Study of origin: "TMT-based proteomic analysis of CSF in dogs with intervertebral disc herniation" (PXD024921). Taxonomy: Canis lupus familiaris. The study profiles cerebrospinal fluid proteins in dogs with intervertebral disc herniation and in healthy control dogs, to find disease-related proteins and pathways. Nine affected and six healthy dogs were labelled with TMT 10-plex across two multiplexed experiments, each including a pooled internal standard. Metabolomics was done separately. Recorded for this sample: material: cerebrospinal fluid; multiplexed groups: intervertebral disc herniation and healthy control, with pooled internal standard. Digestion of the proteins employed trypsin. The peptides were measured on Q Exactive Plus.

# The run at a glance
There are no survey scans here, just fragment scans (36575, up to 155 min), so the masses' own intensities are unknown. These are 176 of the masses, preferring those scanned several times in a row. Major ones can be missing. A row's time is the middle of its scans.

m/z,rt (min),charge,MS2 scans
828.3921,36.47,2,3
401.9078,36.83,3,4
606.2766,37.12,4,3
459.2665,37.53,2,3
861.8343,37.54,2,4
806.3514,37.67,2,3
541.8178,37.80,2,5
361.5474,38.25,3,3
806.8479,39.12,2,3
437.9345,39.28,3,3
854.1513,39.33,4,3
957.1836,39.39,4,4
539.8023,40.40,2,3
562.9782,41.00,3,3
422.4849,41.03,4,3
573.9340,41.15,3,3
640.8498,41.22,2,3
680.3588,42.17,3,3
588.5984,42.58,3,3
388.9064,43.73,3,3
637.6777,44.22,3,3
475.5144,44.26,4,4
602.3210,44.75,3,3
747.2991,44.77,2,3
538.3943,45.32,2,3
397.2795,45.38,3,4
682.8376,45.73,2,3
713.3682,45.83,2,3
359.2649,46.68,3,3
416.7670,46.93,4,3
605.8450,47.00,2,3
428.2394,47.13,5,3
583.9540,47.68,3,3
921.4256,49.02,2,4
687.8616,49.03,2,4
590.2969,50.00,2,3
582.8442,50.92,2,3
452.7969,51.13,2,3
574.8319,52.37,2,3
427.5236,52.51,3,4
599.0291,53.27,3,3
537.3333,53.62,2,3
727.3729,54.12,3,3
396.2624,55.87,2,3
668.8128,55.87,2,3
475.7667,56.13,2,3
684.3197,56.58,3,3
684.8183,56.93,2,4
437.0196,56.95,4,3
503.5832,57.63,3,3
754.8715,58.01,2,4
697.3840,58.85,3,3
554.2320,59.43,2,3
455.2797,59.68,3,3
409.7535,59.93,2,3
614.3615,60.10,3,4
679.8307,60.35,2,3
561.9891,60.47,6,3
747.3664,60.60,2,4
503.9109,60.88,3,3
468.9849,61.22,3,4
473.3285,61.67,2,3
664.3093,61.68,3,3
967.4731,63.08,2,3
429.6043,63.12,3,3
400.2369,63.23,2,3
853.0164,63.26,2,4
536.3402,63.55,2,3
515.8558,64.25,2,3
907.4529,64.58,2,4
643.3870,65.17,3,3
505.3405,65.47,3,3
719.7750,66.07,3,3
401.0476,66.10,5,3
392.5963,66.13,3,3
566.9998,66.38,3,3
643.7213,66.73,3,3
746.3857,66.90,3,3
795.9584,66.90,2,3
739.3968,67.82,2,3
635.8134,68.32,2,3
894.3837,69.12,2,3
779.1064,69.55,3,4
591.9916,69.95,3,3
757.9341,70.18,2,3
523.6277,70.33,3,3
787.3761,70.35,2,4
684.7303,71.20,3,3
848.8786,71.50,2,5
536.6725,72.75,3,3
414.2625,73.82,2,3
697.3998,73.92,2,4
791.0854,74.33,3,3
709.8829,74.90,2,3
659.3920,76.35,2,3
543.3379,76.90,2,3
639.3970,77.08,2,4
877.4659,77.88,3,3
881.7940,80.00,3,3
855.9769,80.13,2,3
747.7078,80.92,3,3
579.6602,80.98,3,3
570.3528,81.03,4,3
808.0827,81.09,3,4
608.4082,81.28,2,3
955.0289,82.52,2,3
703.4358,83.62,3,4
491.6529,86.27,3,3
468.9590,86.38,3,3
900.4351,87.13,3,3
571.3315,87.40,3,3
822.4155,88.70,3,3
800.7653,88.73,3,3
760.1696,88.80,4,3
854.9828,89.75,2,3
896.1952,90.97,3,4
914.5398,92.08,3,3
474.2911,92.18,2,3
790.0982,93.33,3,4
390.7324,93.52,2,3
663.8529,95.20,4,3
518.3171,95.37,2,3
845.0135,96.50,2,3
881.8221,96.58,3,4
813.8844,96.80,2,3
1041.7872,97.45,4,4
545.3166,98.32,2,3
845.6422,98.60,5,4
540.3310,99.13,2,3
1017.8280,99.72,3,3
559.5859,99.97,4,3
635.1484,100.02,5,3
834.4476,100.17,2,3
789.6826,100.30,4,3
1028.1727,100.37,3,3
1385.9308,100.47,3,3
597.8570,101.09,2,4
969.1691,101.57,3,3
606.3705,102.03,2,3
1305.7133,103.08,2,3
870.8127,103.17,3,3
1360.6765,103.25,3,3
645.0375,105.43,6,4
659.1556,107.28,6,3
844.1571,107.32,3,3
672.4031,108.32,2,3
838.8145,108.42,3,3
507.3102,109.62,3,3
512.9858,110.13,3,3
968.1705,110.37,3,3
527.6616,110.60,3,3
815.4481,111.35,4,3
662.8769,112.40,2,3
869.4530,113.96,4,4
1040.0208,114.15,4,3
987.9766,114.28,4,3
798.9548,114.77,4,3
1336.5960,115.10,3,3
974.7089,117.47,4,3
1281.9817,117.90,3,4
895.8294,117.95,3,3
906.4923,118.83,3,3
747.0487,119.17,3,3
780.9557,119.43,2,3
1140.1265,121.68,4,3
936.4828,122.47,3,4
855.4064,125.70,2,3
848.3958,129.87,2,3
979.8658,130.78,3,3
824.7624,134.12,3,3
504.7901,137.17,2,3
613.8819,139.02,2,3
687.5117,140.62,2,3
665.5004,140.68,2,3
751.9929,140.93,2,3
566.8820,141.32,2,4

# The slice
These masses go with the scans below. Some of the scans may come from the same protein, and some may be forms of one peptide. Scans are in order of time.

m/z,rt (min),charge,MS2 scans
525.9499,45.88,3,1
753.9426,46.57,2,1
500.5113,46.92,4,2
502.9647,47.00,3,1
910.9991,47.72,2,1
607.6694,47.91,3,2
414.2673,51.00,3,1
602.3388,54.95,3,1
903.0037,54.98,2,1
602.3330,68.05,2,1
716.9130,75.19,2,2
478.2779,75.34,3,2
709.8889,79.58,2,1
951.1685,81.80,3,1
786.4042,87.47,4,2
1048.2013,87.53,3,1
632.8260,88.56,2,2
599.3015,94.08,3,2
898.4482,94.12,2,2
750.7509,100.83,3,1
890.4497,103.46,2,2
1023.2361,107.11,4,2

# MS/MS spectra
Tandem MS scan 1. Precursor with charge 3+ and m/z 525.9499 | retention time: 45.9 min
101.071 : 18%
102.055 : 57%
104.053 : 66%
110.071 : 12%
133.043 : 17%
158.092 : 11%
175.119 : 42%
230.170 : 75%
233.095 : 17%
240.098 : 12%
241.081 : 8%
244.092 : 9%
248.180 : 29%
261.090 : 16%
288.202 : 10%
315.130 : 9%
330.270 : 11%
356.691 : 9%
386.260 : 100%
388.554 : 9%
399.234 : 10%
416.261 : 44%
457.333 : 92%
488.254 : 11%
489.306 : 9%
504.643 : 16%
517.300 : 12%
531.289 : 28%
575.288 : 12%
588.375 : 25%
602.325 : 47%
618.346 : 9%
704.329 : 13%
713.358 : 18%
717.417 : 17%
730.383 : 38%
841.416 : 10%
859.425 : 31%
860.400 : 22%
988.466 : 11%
Explained peaks:
* 175.12 = y1 +R
* 288.20 = y2 +I
* 416.26 = y3 +Q
* 531.29 = y4 +D
* 602.33 = y5 +A
* 730.38 = y6 +Q
* 859.43 = y7 +E
* 988.47 = y8 +E
* 457.33 = b2 +VK(tmt)
* 588.38 = b3 +M
* 717.42 = b4 +E
* 158.09 = y1-17
* 399.23 = y3-17
* 713.36 = y6-17
* 356.69 = y6-18^2+
* 841.42 = y7-18
* 233.10 = internal-ME-28
* 244.09 = internal-DQ
* 261.09 = internal-ME
* 315.13 = internal-QAD
* 489.31 = internal-K(tmt)M
* 618.35 = internal-K(tmt)ME
* 101.07 = immonium Q
* 102.06 = immonium E
* 104.05 = immonium M
* 230.17 = whole tag
Candidate: VK(tmt)MEEQADQIR [0.99]
From: Apolipoprotein E (APOE, P18649)

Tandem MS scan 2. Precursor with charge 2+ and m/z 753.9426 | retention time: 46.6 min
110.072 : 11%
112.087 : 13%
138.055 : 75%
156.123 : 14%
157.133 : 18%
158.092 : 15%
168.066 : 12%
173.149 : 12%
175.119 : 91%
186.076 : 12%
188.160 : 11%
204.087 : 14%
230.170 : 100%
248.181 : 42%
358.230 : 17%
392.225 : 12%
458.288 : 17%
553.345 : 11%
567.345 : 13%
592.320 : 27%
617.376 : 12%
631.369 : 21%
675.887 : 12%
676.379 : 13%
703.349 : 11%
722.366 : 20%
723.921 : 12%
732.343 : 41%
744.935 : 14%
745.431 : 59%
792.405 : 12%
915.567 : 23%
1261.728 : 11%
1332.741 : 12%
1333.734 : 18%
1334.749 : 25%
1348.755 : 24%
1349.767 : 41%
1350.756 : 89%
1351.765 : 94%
Explained peaks:
* 175.12 = y1 +R
* 592.32 = y5
* 792.41 = y7 +AE
* 358.23 = b1 +(tmt)-Q
* 915.57 = b4 +K(tmt)AE
* 458.29 = b4^2+
* 567.35 = b6^2+ +AF
* 1261.73 = b7 +Q
* 631.37 = b7^2+
* 158.09 = y1-17
* 703.35 = y6-18
* 744.94 = p-18^2+
* 745.43 = p-17^2+
* 112.09 = immonium R-17
* 230.17 = whole tag
Candidate: (tmt)-QK(tmt)AEAFQAR [0.99]
From: Apolipoprotein E (APOE, P18649)

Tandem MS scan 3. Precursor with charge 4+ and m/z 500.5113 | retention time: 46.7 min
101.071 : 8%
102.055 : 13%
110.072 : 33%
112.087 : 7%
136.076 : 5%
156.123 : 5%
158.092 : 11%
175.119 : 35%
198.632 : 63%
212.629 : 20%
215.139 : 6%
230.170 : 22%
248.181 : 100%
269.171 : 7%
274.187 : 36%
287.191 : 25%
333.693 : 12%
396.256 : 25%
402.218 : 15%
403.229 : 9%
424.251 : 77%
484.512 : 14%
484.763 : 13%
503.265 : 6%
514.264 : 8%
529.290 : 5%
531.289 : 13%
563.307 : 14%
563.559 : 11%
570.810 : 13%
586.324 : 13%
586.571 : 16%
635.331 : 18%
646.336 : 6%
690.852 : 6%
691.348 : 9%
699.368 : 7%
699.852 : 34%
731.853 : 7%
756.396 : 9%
Explained peaks:
* 175.12 = y1 +R
* 274.19 = y2 +V
* 403.23 = y3 +E
* 531.29 = y4 +Q
* 529.29 = y8^2+
* 731.85 = y11^2+ +EEM(ox)
* 287.19 = b1 +(tmt)-G
* 424.25 = b2 +H
* 212.63 = b2^2+
* 269.17 = b3^2+ +L
* 333.69 = b4^2+ +E
* 158.09 = y1-17
* 514.26 = y4-17
* 699.85 = y11-64^2+
* 396.26 = a2
* 484.51 = p-64^4+
* 101.07 = immonium Q
* 102.06 = immonium E
* 110.07 = immonium H
* 112.09 = immonium R-17
* 230.17 = whole tag
* 484.76 = p-64^4+ M+1
Candidate: (tmt)-GHLEEM(ox)REQIQEVR [0.99]
From: Apolipoprotein E (APOE, P18649)

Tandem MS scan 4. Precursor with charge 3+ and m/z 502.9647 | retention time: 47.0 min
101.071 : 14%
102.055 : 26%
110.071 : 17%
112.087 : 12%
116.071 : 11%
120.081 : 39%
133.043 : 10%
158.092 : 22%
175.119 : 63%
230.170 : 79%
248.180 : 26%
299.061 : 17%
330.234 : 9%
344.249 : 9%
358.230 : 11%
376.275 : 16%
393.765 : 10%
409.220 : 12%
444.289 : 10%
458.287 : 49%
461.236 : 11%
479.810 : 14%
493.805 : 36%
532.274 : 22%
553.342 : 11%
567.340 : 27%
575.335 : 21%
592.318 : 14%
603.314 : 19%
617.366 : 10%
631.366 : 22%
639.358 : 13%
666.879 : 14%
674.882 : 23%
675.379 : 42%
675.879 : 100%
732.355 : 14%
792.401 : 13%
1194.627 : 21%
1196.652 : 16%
The same neutral mass as scan 2, in a different charge state and at about the same time. The peaks in common include scan 2's b1, b4^2+, b6^2+, b7^2+, y1, y5 and y7.
Explained peaks:
* 175.12 = y1 +R
* 592.32 = y5
* 792.40 = y7 +AE
* 575.34 = y8^2+ +K(tmt)
* 358.23 = b1 +(tmt)-Q
* 393.77 = b3^2+ +K(tmt)A
* 458.29 = b4^2+ +E
* 493.81 = b5^2+ +A
* 567.34 = b6^2+ +F
* 631.37 = b7^2+ +Q
* 666.88 = b8^2+ +A
* 158.09 = y1-17
* 330.23 = a1
* 101.07 = immonium Q
* 102.06 = immonium E
* 112.09 = immonium R-17
* 120.08 = immonium F
* 230.17 = whole tag
Candidate: (tmt)-QK(tmt)AEAFQAR [0.99]
From: Apolipoprotein E (APOE, P18649)

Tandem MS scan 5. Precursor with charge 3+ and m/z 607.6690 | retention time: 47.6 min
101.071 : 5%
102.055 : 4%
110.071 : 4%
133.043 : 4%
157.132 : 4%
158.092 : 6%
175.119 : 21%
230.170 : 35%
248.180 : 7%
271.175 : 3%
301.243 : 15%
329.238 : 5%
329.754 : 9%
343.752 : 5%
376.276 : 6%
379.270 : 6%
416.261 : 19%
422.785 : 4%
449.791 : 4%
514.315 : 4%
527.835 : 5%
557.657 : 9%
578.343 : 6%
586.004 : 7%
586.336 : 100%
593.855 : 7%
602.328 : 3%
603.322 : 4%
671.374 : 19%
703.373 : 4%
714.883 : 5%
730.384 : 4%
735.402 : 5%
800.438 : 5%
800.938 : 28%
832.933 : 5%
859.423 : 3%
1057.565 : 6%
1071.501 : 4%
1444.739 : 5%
Against scan 1, this peptide measures about 245.16 Da heavier. Recurring here: that scan's y1, y3, y5, y6 and y7.
Explained peaks:
* 175.12 = y1 +R
* 416.26 = y3 +QI
* 602.33 = y5 +AD
* 730.38 = y6 +Q
* 859.42 = y7 +E
* 329.24 = b1 +(tmt)-V
* 343.75 = b2^2+ +K(tmt)
* 703.37 = b8^2+
* 158.09 = y1-17
* 271.18 = y2-17
* 1071.50 = y9-64
* 301.24 = a1
* 586.34 = p-64^3+
* 101.07 = immonium Q
* 102.06 = immonium E
* 230.17 = whole tag
Candidate: (tmt)-VK(tmt)M(ox)EEQADQIR [0.99]
From: Apolipoprotein E (APOE, P18649)

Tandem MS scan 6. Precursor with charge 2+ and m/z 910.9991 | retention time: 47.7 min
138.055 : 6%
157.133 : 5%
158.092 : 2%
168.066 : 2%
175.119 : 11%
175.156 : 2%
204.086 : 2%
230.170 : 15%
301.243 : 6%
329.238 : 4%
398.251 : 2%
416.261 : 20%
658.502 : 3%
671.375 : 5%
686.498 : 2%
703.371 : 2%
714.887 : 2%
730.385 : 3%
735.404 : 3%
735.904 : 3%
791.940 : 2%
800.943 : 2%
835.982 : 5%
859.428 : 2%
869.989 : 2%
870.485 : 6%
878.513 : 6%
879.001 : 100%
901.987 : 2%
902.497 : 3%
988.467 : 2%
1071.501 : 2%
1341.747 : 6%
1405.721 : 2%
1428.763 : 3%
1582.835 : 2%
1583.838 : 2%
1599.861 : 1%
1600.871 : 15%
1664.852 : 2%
The same neutral mass as scan 5, at another charge and at about the same time. Shared peaks include scan 5's b1, b8^2+, y1, y3, y6 and y7.
Explained peaks:
* 175.12 = y1 +R
* 416.26 = y3 +QI
* 730.39 = y6 +QAD
* 859.43 = y7 +E
* 988.47 = y8 +E
* 329.24 = b1 +(tmt)-V
* 686.50 = b2 +K(tmt)
* 703.37 = b8^2+
* 158.09 = y1-17
* 398.25 = y3-18
* 1071.50 = y9-64
* 1428.76 = y10-64
* 1341.75 = b8-64
* 301.24 = a1
* 658.50 = a2
* 879.00 = p-64^2+
* 901.99 = p-18^2+
* 230.17 = whole tag
* 902.50 = p-18^2+ M+1
Candidate: (tmt)-VK(tmt)M(ox)EEQADQIR [0.99]
From: Apolipoprotein E (APOE, P18649)

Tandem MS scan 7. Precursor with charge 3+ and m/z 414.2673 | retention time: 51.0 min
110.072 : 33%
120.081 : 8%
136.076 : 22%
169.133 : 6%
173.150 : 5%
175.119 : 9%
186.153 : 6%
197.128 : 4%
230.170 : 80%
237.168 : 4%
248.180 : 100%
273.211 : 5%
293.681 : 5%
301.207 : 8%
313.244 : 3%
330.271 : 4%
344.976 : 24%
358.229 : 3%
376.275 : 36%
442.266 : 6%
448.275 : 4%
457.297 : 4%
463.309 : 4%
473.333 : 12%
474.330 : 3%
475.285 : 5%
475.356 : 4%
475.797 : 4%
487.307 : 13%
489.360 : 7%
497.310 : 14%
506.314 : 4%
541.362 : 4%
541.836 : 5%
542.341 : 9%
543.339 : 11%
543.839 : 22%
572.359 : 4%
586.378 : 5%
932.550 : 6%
Explained peaks: none made
Candidate: no peptide assigned

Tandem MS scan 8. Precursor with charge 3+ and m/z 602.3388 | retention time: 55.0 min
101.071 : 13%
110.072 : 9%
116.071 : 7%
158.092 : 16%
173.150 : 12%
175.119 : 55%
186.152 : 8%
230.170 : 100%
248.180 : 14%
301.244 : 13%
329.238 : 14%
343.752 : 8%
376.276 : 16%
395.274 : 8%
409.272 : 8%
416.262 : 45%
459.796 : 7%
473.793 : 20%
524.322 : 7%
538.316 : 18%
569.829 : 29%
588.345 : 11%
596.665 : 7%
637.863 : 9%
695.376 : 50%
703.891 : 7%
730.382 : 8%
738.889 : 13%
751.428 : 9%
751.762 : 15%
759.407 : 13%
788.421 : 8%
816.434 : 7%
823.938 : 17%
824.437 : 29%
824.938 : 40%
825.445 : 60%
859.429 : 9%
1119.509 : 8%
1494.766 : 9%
Compared with scan 1, the neutral mass is about 229.17 Da heavier. Recurring here: scan 1's y1, y3, y6 and y7.
Explained peaks:
* 175.12 = y1 +R
* 416.26 = y3 +QI
* 730.38 = y6 +QAD
* 859.43 = y7 +E
* 1119.51 = y9 +ME
* 738.89 = y10^2+ +K(tmt)
* 329.24 = b1 +(tmt)-V
* 343.75 = b2^2+ +K(tmt)
* 409.27 = b3^2+ +M
* 473.79 = b4^2+ +E
* 538.32 = b5^2+ +E
* 637.86 = b7^2+ +QA
* 695.38 = b8^2+ +D
* 759.41 = b9^2+ +Q
* 158.09 = y1-17
* 301.24 = a1
* 596.67 = p-17^3+
* 101.07 = immonium Q
* 230.17 = whole tag
Candidate: (tmt)-VK(tmt)MEEQADQIR [0.99]
From: Apolipoprotein E (APOE, P18649)

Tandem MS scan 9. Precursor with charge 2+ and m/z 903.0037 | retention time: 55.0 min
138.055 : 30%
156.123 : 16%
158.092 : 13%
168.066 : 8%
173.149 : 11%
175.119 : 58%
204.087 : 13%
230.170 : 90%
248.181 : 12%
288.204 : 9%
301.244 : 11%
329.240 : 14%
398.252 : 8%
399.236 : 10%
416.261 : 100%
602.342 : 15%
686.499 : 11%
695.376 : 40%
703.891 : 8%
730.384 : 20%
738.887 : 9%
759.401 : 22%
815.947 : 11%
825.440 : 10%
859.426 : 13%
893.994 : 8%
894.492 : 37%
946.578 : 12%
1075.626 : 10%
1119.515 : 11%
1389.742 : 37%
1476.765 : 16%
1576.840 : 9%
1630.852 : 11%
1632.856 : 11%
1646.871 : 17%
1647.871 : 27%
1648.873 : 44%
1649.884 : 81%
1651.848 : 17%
The same neutral mass as scan 8, in a different charge state and at about the same time. The peaks in common include scan 8's b8^2+, b9^2+, y1, y3, y6, y7, y9 and y10^2+.
Explained peaks:
* 175.12 = y1 +R
* 288.20 = y2 +I
* 416.26 = y3 +Q
* 730.38 = y6 +QAD
* 859.43 = y7 +E
* 1119.52 = y9 +ME
* 1476.77 = y10 +K(tmt)
* 738.89 = y10^2+
* 329.24 = b1 +(tmt)-V
* 686.50 = b2 +K(tmt)
* 946.58 = b4 +ME
* 1075.63 = b5 +E
* 602.34 = b6^2+ +Q
* 1389.74 = b8 +AD
* 695.38 = b8^2+
* 759.40 = b9^2+ +Q
* 815.95 = b10^2+ +I
* 158.09 = y1-17
* 398.25 = y3-18
* 399.24 = y3-17
* 301.24 = a1
* 893.99 = p-18^2+
* 894.49 = p-17^2+
* 230.17 = whole tag
Candidate: (tmt)-VK(tmt)MEEQADQIR [0.99]
From: Apolipoprotein E (APOE, P18649)

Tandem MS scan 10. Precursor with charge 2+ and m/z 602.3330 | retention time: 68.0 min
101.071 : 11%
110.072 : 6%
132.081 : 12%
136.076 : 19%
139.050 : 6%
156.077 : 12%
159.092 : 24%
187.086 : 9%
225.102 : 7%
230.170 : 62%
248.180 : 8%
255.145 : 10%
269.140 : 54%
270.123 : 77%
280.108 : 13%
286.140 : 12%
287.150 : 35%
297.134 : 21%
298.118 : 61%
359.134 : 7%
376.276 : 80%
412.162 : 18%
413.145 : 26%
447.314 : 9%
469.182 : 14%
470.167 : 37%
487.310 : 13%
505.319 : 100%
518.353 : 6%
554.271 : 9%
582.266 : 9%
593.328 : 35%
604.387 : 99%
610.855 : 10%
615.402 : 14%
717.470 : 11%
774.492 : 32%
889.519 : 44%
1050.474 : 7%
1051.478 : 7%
Explained peaks:
* 376.28 = y1 +K(tmt)
* 505.32 = y2 +E
* 604.39 = y3 +V
* 717.47 = y4 +L
* 774.49 = y5 +G
* 889.52 = y6 +D
* 487.31 = y2-18
* 297.13 = b2-18
* 298.12 = b2-17
* 412.16 = b3-18
* 413.15 = b3-17
* 469.18 = b4-18
* 470.17 = b4-17
* 582.27 = b5-18
* 101.07 = a1
* 287.15 = a2
* 593.33 = p-18^2+
* 286.14 = internal-DGL
* 359.13 = internal-WDG
* 159.09 = immonium W
* 230.17 = whole tag
Candidate: QWDGLVEK(tmt) [0.99]
From: Apolipoprotein E (APOE, P18649)

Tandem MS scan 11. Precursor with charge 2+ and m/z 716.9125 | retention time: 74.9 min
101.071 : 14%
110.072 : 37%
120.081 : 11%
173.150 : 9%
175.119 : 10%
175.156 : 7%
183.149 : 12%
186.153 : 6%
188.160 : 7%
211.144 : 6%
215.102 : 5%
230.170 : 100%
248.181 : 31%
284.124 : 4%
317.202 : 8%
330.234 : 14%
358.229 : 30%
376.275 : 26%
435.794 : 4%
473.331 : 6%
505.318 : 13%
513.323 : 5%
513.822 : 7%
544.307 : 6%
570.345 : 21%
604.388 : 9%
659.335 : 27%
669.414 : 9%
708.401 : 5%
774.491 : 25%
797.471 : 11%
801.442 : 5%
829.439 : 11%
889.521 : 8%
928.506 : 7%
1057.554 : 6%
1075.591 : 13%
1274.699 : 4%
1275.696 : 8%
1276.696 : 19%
Against scan 10, the neutral mass is about 229.16 Da heavier. Shared peaks include scan 10's y1, y2, y3, y5 and y6.
Explained peaks:
* 376.28 = y1 +K(tmt)
* 505.32 = y2 +E
* 604.39 = y3 +V
* 774.49 = y5 +GL
* 889.52 = y6 +D
* 1075.59 = y7 +W
* 358.23 = b1 +(tmt)-Q
* 544.31 = b2 +W
* 659.34 = b3 +D
* 829.44 = b5 +GL
* 928.51 = b6 +V
* 1057.55 = b7 +E
* 330.23 = a1
* 801.44 = a5
* 708.40 = p-17^2+
* 101.07 = immonium Q
* 230.17 = whole tag
Candidate: (tmt)-QWDGLVEK(tmt) [0.99]
From: Apolipoprotein E (APOE, P18649)

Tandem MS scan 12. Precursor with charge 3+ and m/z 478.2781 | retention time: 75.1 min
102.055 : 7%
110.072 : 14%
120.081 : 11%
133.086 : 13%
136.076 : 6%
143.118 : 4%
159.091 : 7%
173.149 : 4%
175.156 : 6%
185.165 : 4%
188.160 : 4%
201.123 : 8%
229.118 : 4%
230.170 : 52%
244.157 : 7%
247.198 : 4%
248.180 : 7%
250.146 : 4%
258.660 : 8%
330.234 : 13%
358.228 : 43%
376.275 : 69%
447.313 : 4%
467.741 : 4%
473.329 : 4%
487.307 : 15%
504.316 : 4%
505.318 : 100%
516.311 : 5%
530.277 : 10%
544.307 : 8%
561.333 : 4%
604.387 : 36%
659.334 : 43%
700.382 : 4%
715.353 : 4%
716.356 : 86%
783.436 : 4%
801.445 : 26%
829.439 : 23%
The same neutral mass as scan 11, at another charge and at about the same time. Recurring here: scan 11's b1, b2, b3, b5, y1, y2 and y3.
Explained peaks:
* 376.28 = y1 +K(tmt)
* 505.32 = y2 +E
* 604.39 = y3 +V
* 358.23 = b1 +(tmt)-Q
* 544.31 = b2 +W
* 659.33 = b3 +D
* 716.36 = b4 +G
* 829.44 = b5 +L
* 487.31 = y2-18
* 244.16 = y2-18^2+
* 330.23 = a1
* 516.31 = a2
* 801.45 = a5
* 201.12 = internal-VE-28
* 229.12 = internal-VE
* 102.06 = immonium E
* 159.09 = immonium W
* 230.17 = whole tag
Candidate: (tmt)-QWDGLVEK(tmt) [0.99]
From: Apolipoprotein E (APOE, P18649)

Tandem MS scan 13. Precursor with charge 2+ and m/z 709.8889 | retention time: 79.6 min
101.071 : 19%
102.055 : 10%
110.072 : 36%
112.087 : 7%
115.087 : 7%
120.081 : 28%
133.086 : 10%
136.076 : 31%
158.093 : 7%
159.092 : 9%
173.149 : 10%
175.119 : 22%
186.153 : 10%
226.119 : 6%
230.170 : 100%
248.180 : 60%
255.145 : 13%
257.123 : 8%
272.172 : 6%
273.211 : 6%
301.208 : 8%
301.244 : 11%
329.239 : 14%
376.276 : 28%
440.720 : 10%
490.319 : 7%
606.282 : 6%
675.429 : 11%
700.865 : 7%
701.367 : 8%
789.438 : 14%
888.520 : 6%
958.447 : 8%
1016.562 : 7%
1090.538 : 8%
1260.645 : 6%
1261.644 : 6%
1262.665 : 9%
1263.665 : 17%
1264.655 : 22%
Explained peaks:
* 175.12 = y1 +R
* 272.17 = y2 +P
* 1090.54 = y9
* 329.24 = b1 +(tmt)-V
* 789.44 = b5
* 1016.56 = b7 +VQ
* 158.09 = y1-17
* 255.15 = y2-17
* 301.24 = a1
* 101.07 = immonium Q
* 102.06 = immonium E
* 112.09 = immonium R-17
* 230.17 = whole tag
Candidate: (tmt)-VLSMEVQMPR [0.99]
From: Prolactin-induced protein (LOC119874625, A0A8C0RYL6)

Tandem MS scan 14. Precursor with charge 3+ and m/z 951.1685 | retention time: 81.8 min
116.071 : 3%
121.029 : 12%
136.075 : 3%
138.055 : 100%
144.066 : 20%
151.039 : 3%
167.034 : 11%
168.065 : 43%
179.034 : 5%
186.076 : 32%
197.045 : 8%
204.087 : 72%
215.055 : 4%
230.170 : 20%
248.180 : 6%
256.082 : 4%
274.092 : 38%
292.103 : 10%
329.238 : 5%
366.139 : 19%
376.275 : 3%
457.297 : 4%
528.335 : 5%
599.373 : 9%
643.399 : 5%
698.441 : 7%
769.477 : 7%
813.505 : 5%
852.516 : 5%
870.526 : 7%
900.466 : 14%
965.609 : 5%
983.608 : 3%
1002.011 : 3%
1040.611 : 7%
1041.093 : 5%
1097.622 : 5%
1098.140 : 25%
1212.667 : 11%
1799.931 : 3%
Explained peaks:
* 116.07 = y1 +P
* 1212.67 = y9
* 329.24 = b1 +(tmt)-V
* 457.30 = b2 +Q
* 528.34 = b3 +A
* 599.37 = b4 +A
* 698.44 = b5 +V
* 769.48 = b6 +A
* 870.53 = b7 +T
* 983.61 = b8 +I
* 813.51 = b12^2+
* 1040.61 = b16^2+
* 852.52 = b7-18
* 138.06 = HexNAc fragment
* 144.07 = HexNAc fragment
* 168.07 = HexNAc-2H2O
* 186.08 = HexNAc-H2O
* 204.09 = HexNAc
* 274.09 = NeuAc-H2O
* 292.10 = NeuAc
* 366.14 = HexHexNAc
* 1098.14 = Y0^2+
* 643.40 = internal-PTSK(tmt)
* 230.17 = whole tag
Candidate: (tmt)-VQAAVATIPTSK(tmt)PVEEP with O-linked sugar of composition HexNAc1Hex1NeuAc1 (+656.228 Da); the site is not settled [0.90]
From: Apolipoprotein E (APOE, P18649)

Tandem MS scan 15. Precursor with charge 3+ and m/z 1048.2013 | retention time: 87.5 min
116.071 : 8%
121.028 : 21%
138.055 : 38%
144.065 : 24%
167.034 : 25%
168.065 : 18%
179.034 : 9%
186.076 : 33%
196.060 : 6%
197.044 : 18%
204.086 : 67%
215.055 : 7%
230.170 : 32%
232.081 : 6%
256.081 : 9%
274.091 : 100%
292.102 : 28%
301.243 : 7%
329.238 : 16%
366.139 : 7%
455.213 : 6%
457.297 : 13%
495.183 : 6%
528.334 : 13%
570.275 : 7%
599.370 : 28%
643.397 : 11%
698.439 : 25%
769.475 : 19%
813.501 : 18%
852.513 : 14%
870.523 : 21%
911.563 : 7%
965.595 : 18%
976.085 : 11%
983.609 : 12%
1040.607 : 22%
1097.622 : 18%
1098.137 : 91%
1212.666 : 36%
Explained peaks:
* 116.07 = y1 +P
* 570.28 = y5
* 1212.67 = y9
* 329.24 = b1 +(tmt)-V
* 457.30 = b2 +Q
* 528.33 = b3 +A
* 599.37 = b4 +A
* 698.44 = b5 +V
* 769.48 = b6 +A
* 870.52 = b7 +T
* 983.61 = b8 +I
* 813.50 = b12^2+
* 911.56 = b14^2+ +PV
* 976.09 = b15^2+ +E
* 1040.61 = b16^2+ +E
* 455.21 = y4-18
* 852.51 = b7-18
* 965.60 = b8-18
* 301.24 = a1
* 138.06 = HexNAc fragment
* 144.07 = HexNAc fragment
* 168.07 = HexNAc-2H2O
* 186.08 = HexNAc-H2O
* 204.09 = HexNAc
* 274.09 = NeuAc-H2O
* 292.10 = NeuAc
* 366.14 = HexHexNAc
* 1098.14 = Y0^2+
* 643.40 = internal-PTSK(tmt)
* 230.17 = whole tag
Candidate: (tmt)-VQAAVATIPTSK(tmt)PVEEP, carrying O-linked sugar of composition HexNAc1Hex1NeuAc2 (+947.323 Da) at an undetermined site [0.90]
From: Apolipoprotein E (APOE, P18649)

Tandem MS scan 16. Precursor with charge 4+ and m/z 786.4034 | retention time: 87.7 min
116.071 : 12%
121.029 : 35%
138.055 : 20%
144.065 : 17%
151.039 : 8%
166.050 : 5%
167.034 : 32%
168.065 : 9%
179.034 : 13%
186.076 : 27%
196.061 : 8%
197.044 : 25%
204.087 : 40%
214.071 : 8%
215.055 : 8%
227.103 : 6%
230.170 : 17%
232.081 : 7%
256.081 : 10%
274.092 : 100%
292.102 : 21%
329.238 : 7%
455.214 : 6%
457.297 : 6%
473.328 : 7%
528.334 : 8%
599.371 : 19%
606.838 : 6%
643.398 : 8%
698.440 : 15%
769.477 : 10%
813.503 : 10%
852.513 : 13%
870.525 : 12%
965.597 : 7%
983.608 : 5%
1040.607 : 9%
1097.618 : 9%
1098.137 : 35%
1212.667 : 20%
Explained peaks:
* 116.07 = y1 +P
* 1212.67 = y9
* 606.84 = y9^2+
* 329.24 = b1 +(tmt)-V
* 457.30 = b2 +Q
* 528.33 = b3 +A
* 599.37 = b4 +A
* 698.44 = b5 +V
* 769.48 = b6 +A
* 870.53 = b7 +T
* 983.61 = b8 +I
* 813.50 = b12^2+
* 1040.61 = b16^2+
* 227.10 = y2-18
* 455.21 = y4-18
* 852.51 = b7-18
* 965.60 = b8-18
* 138.06 = HexNAc fragment
* 144.07 = HexNAc fragment
* 168.07 = HexNAc-2H2O
* 186.08 = HexNAc-H2O
* 204.09 = HexNAc
* 274.09 = NeuAc-H2O
* 292.10 = NeuAc
* 1098.14 = Y0^2+
* 643.40 = internal-PTSK(tmt)
* 230.17 = whole tag
Candidate: (tmt)-VQAAVATIPTSK(tmt)PVEEP with O-linked sugar of composition HexNAc1Hex1NeuAc2 (+947.323 Da); the site is not settled [0.90]
From: Apolipoprotein E (APOE, P18649)

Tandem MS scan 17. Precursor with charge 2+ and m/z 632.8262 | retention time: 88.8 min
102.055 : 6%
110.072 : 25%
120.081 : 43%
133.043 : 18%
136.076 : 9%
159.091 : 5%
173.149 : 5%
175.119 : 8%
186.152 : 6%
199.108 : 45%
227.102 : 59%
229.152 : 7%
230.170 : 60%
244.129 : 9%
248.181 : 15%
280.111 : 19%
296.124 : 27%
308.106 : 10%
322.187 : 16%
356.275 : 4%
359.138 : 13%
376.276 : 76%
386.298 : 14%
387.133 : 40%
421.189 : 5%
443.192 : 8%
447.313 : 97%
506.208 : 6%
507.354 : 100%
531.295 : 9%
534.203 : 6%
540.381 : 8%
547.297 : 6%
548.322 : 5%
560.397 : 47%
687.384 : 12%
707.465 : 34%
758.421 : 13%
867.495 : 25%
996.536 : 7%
Explained peaks: none made
Candidate: no confident match

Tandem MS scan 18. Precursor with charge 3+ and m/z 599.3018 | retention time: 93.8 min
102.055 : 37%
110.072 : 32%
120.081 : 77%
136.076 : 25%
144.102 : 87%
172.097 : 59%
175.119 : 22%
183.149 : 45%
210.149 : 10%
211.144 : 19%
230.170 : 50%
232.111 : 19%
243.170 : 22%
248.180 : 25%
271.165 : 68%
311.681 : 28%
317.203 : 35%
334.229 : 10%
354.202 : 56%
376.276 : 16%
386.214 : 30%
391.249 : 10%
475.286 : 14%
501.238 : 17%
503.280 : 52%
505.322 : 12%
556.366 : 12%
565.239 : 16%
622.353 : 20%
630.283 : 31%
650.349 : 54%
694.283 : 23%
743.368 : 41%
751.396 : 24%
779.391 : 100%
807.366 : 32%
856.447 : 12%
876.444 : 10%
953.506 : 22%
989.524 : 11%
Explained peaks:
* 175.12 = y1 +R
* 565.24 = y4 +DM(ox)Q
* 694.28 = y5 +E
* 807.37 = y6 +L
* 317.20 = b1 +(tmt)-S
* 503.28 = b2 +W
* 650.35 = b3 +F
* 779.39 = b4 +E
* 876.44 = b5 +P
* 989.52 = b6 +L
* 386.21 = y3-64
* 501.24 = y4-64
* 630.28 = y5-64
* 743.37 = y6-64
* 856.45 = y7-64
* 953.51 = y8-64
* 475.29 = a2
* 622.35 = a3
* 751.40 = a4
* 102.06 = immonium E
* 120.08 = immonium F
* 230.17 = whole tag
Candidate: (tmt)-SWFEPLLEDM(ox)QR [0.99]
From: Apolipoprotein E (APOE, P18649)

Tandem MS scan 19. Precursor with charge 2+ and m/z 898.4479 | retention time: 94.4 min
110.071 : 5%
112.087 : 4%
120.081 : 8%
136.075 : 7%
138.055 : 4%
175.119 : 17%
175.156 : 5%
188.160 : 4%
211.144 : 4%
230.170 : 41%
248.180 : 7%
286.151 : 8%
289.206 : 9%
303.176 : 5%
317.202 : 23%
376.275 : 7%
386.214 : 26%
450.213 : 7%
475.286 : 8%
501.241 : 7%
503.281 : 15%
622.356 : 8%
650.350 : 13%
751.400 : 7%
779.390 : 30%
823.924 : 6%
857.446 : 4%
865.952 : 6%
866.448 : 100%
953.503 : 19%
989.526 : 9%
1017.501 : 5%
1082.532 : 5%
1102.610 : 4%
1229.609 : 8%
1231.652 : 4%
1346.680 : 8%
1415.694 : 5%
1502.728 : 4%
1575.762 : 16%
Same neutral mass as scan 18, at another charge. Recurring here: that scan's b1, b2, b3, b4, b6 and y1.
Explained peaks:
* 175.12 = y1 +R
* 303.18 = y2 +Q
* 450.21 = y3 +M(ox)
* 1017.50 = y8
* 317.20 = b1 +(tmt)-S
* 503.28 = b2 +W
* 650.35 = b3 +F
* 779.39 = b4 +E
* 989.53 = b6 +PL
* 1102.61 = b7 +L
* 1231.65 = b8 +E
* 1346.68 = b9 +D
* 286.15 = y2-17
* 386.21 = y3-64
* 501.24 = y4-64
* 953.50 = y8-64
* 1229.61 = y10-64
* 1415.69 = y11-64
* 289.21 = a1
* 475.29 = a2
* 622.36 = a3
* 751.40 = a4
* 866.45 = p-64^2+
* 112.09 = immonium R-17
* 120.08 = immonium F
* 230.17 = whole tag
Candidate: (tmt)-SWFEPLLEDM(ox)QR [0.99]
From: Apolipoprotein E (APOE, P18649)

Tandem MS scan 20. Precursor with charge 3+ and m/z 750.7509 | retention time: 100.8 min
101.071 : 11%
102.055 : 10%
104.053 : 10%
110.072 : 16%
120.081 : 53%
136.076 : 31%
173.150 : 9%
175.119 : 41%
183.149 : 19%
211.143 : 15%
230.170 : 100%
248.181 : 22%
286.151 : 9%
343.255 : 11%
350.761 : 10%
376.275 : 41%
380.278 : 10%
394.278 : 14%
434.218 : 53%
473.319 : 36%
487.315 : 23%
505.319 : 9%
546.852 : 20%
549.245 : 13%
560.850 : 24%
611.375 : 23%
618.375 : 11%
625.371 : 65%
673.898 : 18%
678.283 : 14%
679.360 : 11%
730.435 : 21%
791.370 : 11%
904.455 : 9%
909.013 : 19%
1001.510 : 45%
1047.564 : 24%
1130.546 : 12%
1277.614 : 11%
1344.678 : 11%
Explained peaks:
* 175.12 = y1 +R
* 434.22 = y3 +MQ
* 549.25 = y4 +D
* 678.28 = y5 +E
* 791.37 = y6 +L
* 904.46 = y7 +L
* 1001.51 = y8 +P
* 1130.55 = y9 +E
* 1277.61 = y10 +F
* 343.26 = b1 +(tmt)-L
* 350.76 = b2^2+ +K(tmt)
* 394.28 = b3^2+ +S
* 487.32 = b4^2+ +W
* 560.85 = b5^2+ +F
* 625.37 = b6^2+ +E
* 673.90 = b7^2+ +P
* 730.44 = b8^2+ +L
* 909.01 = b11^2+ +LED
* 286.15 = y2-17
* 183.15 = internal-PL-28
* 211.14 = internal-PL
* 101.07 = immonium Q
* 102.06 = immonium E
* 104.05 = immonium M
* 120.08 = immonium F
* 230.17 = whole tag
Candidate: (tmt)-LK(tmt)SWFEPLLEDMQR [0.99]
From: Apolipoprotein E (APOE, P18649)

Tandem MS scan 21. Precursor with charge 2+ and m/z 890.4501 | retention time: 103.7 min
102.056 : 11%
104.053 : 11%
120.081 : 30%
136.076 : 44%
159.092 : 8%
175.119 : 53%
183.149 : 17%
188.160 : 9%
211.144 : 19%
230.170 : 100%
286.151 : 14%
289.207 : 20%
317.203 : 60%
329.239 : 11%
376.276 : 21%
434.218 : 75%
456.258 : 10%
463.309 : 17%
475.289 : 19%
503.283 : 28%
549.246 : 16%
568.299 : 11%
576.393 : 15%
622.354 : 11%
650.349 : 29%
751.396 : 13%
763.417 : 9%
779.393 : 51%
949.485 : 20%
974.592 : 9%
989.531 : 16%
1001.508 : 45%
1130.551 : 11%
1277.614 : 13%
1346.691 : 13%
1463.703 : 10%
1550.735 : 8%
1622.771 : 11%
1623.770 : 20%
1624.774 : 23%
Compared with scan 19, this peptide measures about 16.00 Da lighter. Recurring here: scan 19's b1, b2, b3, b4, b6, b9 and y1. Shifted by that mass: that scan's y3 to 434.22, y8 to 1001.51.
Explained peaks:
* 175.12 = y1 +R
* 434.22 = y3 +MQ
* 549.25 = y4 +D
* 1001.51 = y8
* 1130.55 = y9 +E
* 1277.61 = y10 +F
* 1463.70 = y11 +W
* 317.20 = b1 +(tmt)-S
* 503.28 = b2 +W
* 650.35 = b3 +F
* 779.39 = b4 +E
* 989.53 = b6 +PL
* 1346.69 = b9 +LED
* 286.15 = y2-17
* 289.21 = a1
* 475.29 = a2
* 622.35 = a3
* 751.40 = a4
* 183.15 = internal-PL-28
* 211.14 = internal-PL
* 568.30 = internal-PLLED
* 102.06 = immonium E
* 104.05 = immonium M
* 120.08 = immonium F
* 159.09 = immonium W
* 230.17 = whole tag
Candidate: (tmt)-SWFEPLLEDMQR [0.99]
From: Apolipoprotein E (APOE, P18649)

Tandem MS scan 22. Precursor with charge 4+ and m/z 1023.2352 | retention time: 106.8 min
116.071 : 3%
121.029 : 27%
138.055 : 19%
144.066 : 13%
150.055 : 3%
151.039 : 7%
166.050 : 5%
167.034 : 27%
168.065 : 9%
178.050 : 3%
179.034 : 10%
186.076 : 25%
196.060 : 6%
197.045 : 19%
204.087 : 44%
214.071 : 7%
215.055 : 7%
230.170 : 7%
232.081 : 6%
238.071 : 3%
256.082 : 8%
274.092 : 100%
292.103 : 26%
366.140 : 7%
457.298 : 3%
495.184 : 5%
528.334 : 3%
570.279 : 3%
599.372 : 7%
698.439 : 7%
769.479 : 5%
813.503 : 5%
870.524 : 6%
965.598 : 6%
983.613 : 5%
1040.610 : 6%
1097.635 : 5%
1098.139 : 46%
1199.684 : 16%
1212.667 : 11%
Explained peaks:
* 116.07 = y1 +P
* 570.28 = y5
* 1212.67 = y9
* 457.30 = b2 +(tmt)-VQ
* 528.33 = b3 +A
* 599.37 = b4 +A
* 698.44 = b5 +V
* 769.48 = b6 +A
* 870.52 = b7 +T
* 983.61 = b8 +I
* 813.50 = b12^2+
* 1040.61 = b16^2+
* 965.60 = b8-18
* 138.06 = HexNAc fragment
* 144.07 = HexNAc fragment
* 168.07 = HexNAc-2H2O
* 186.08 = HexNAc-H2O
* 204.09 = HexNAc
* 274.09 = NeuAc-H2O
* 292.10 = NeuAc
* 366.14 = HexHexNAc
* 1098.14 = Y0^2+
* 1199.68 = Y1^2+
* 230.17 = whole tag
Candidate: (tmt)-VQAAVATIPTSK(tmt)PVEEP + O-linked sugar of composition HexNAc2Hex2NeuAc4 (+1894.646 Da) (site open) [0.90]
From: Apolipoprotein E (APOE, P18649)

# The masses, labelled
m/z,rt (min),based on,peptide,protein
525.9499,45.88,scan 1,VK(tmt)MEEQADQIR,APOE
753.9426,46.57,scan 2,(tmt)-QK(tmt)AEAFQAR,APOE
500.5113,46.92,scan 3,(tmt)-GHLEEM(ox)REQIQEVR,APOE
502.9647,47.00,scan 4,(tmt)-QK(tmt)AEAFQAR,APOE
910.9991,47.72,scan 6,(tmt)-VK(tmt)M(ox)EEQADQIR,APOE
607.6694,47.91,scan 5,(tmt)-VK(tmt)M(ox)EEQADQIR,APOE
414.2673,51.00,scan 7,unknown,-
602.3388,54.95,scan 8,(tmt)-VK(tmt)MEEQADQIR,APOE
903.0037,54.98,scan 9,(tmt)-VK(tmt)MEEQADQIR,APOE
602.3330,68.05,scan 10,QWDGLVEK(tmt),APOE
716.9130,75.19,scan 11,(tmt)-QWDGLVEK(tmt),APOE
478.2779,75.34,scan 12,(tmt)-QWDGLVEK(tmt),APOE
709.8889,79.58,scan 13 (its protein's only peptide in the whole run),(tmt)-VLSMEVQMPR,Prolactin-induced protein (A0A8C0RYL6) (rests on one peptide)
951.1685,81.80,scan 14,(tmt)-VQAAVATIPTSK(tmt)PVEEP with O-linked sugar of composition HexNAc1Hex1NeuAc1 (+656.228 Da) (unlocalised),APOE
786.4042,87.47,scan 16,"(tmt)-VQAAVATIPTSK(tmt)PVEEP and O-linked sugar of composition HexNAc1Hex1NeuAc2 (+947.323 Da), position not fixed by the fragments",APOE
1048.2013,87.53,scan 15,(tmt)-VQAAVATIPTSK(tmt)PVEEP + O-linked sugar of composition HexNAc1Hex1NeuAc2 (+947.323 Da) (site open),APOE
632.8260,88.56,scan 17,unknown,-
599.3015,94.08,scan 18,(tmt)-SWFEPLLEDM(ox)QR,APOE
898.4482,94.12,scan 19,(tmt)-SWFEPLLEDM(ox)QR,APOE
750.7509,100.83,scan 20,(tmt)-LK(tmt)SWFEPLLEDMQR,APOE
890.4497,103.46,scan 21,(tmt)-SWFEPLLEDMQR,APOE
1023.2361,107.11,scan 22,(tmt)-VQAAVATIPTSK(tmt)PVEEP with O-linked sugar of composition HexNAc2Hex2NeuAc4 (+1894.646 Da) (unlocalised),APOE

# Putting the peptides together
- Scans 1, 2, 3, 4, 5, 6, 8, 9, 10, 11, 12, 14, 15, 16, 18, 19, 20, 21 and 22: 7 peptides of Apolipoprotein E (APOE, P18649). These scans cover residues 251-323 of its 323 residues.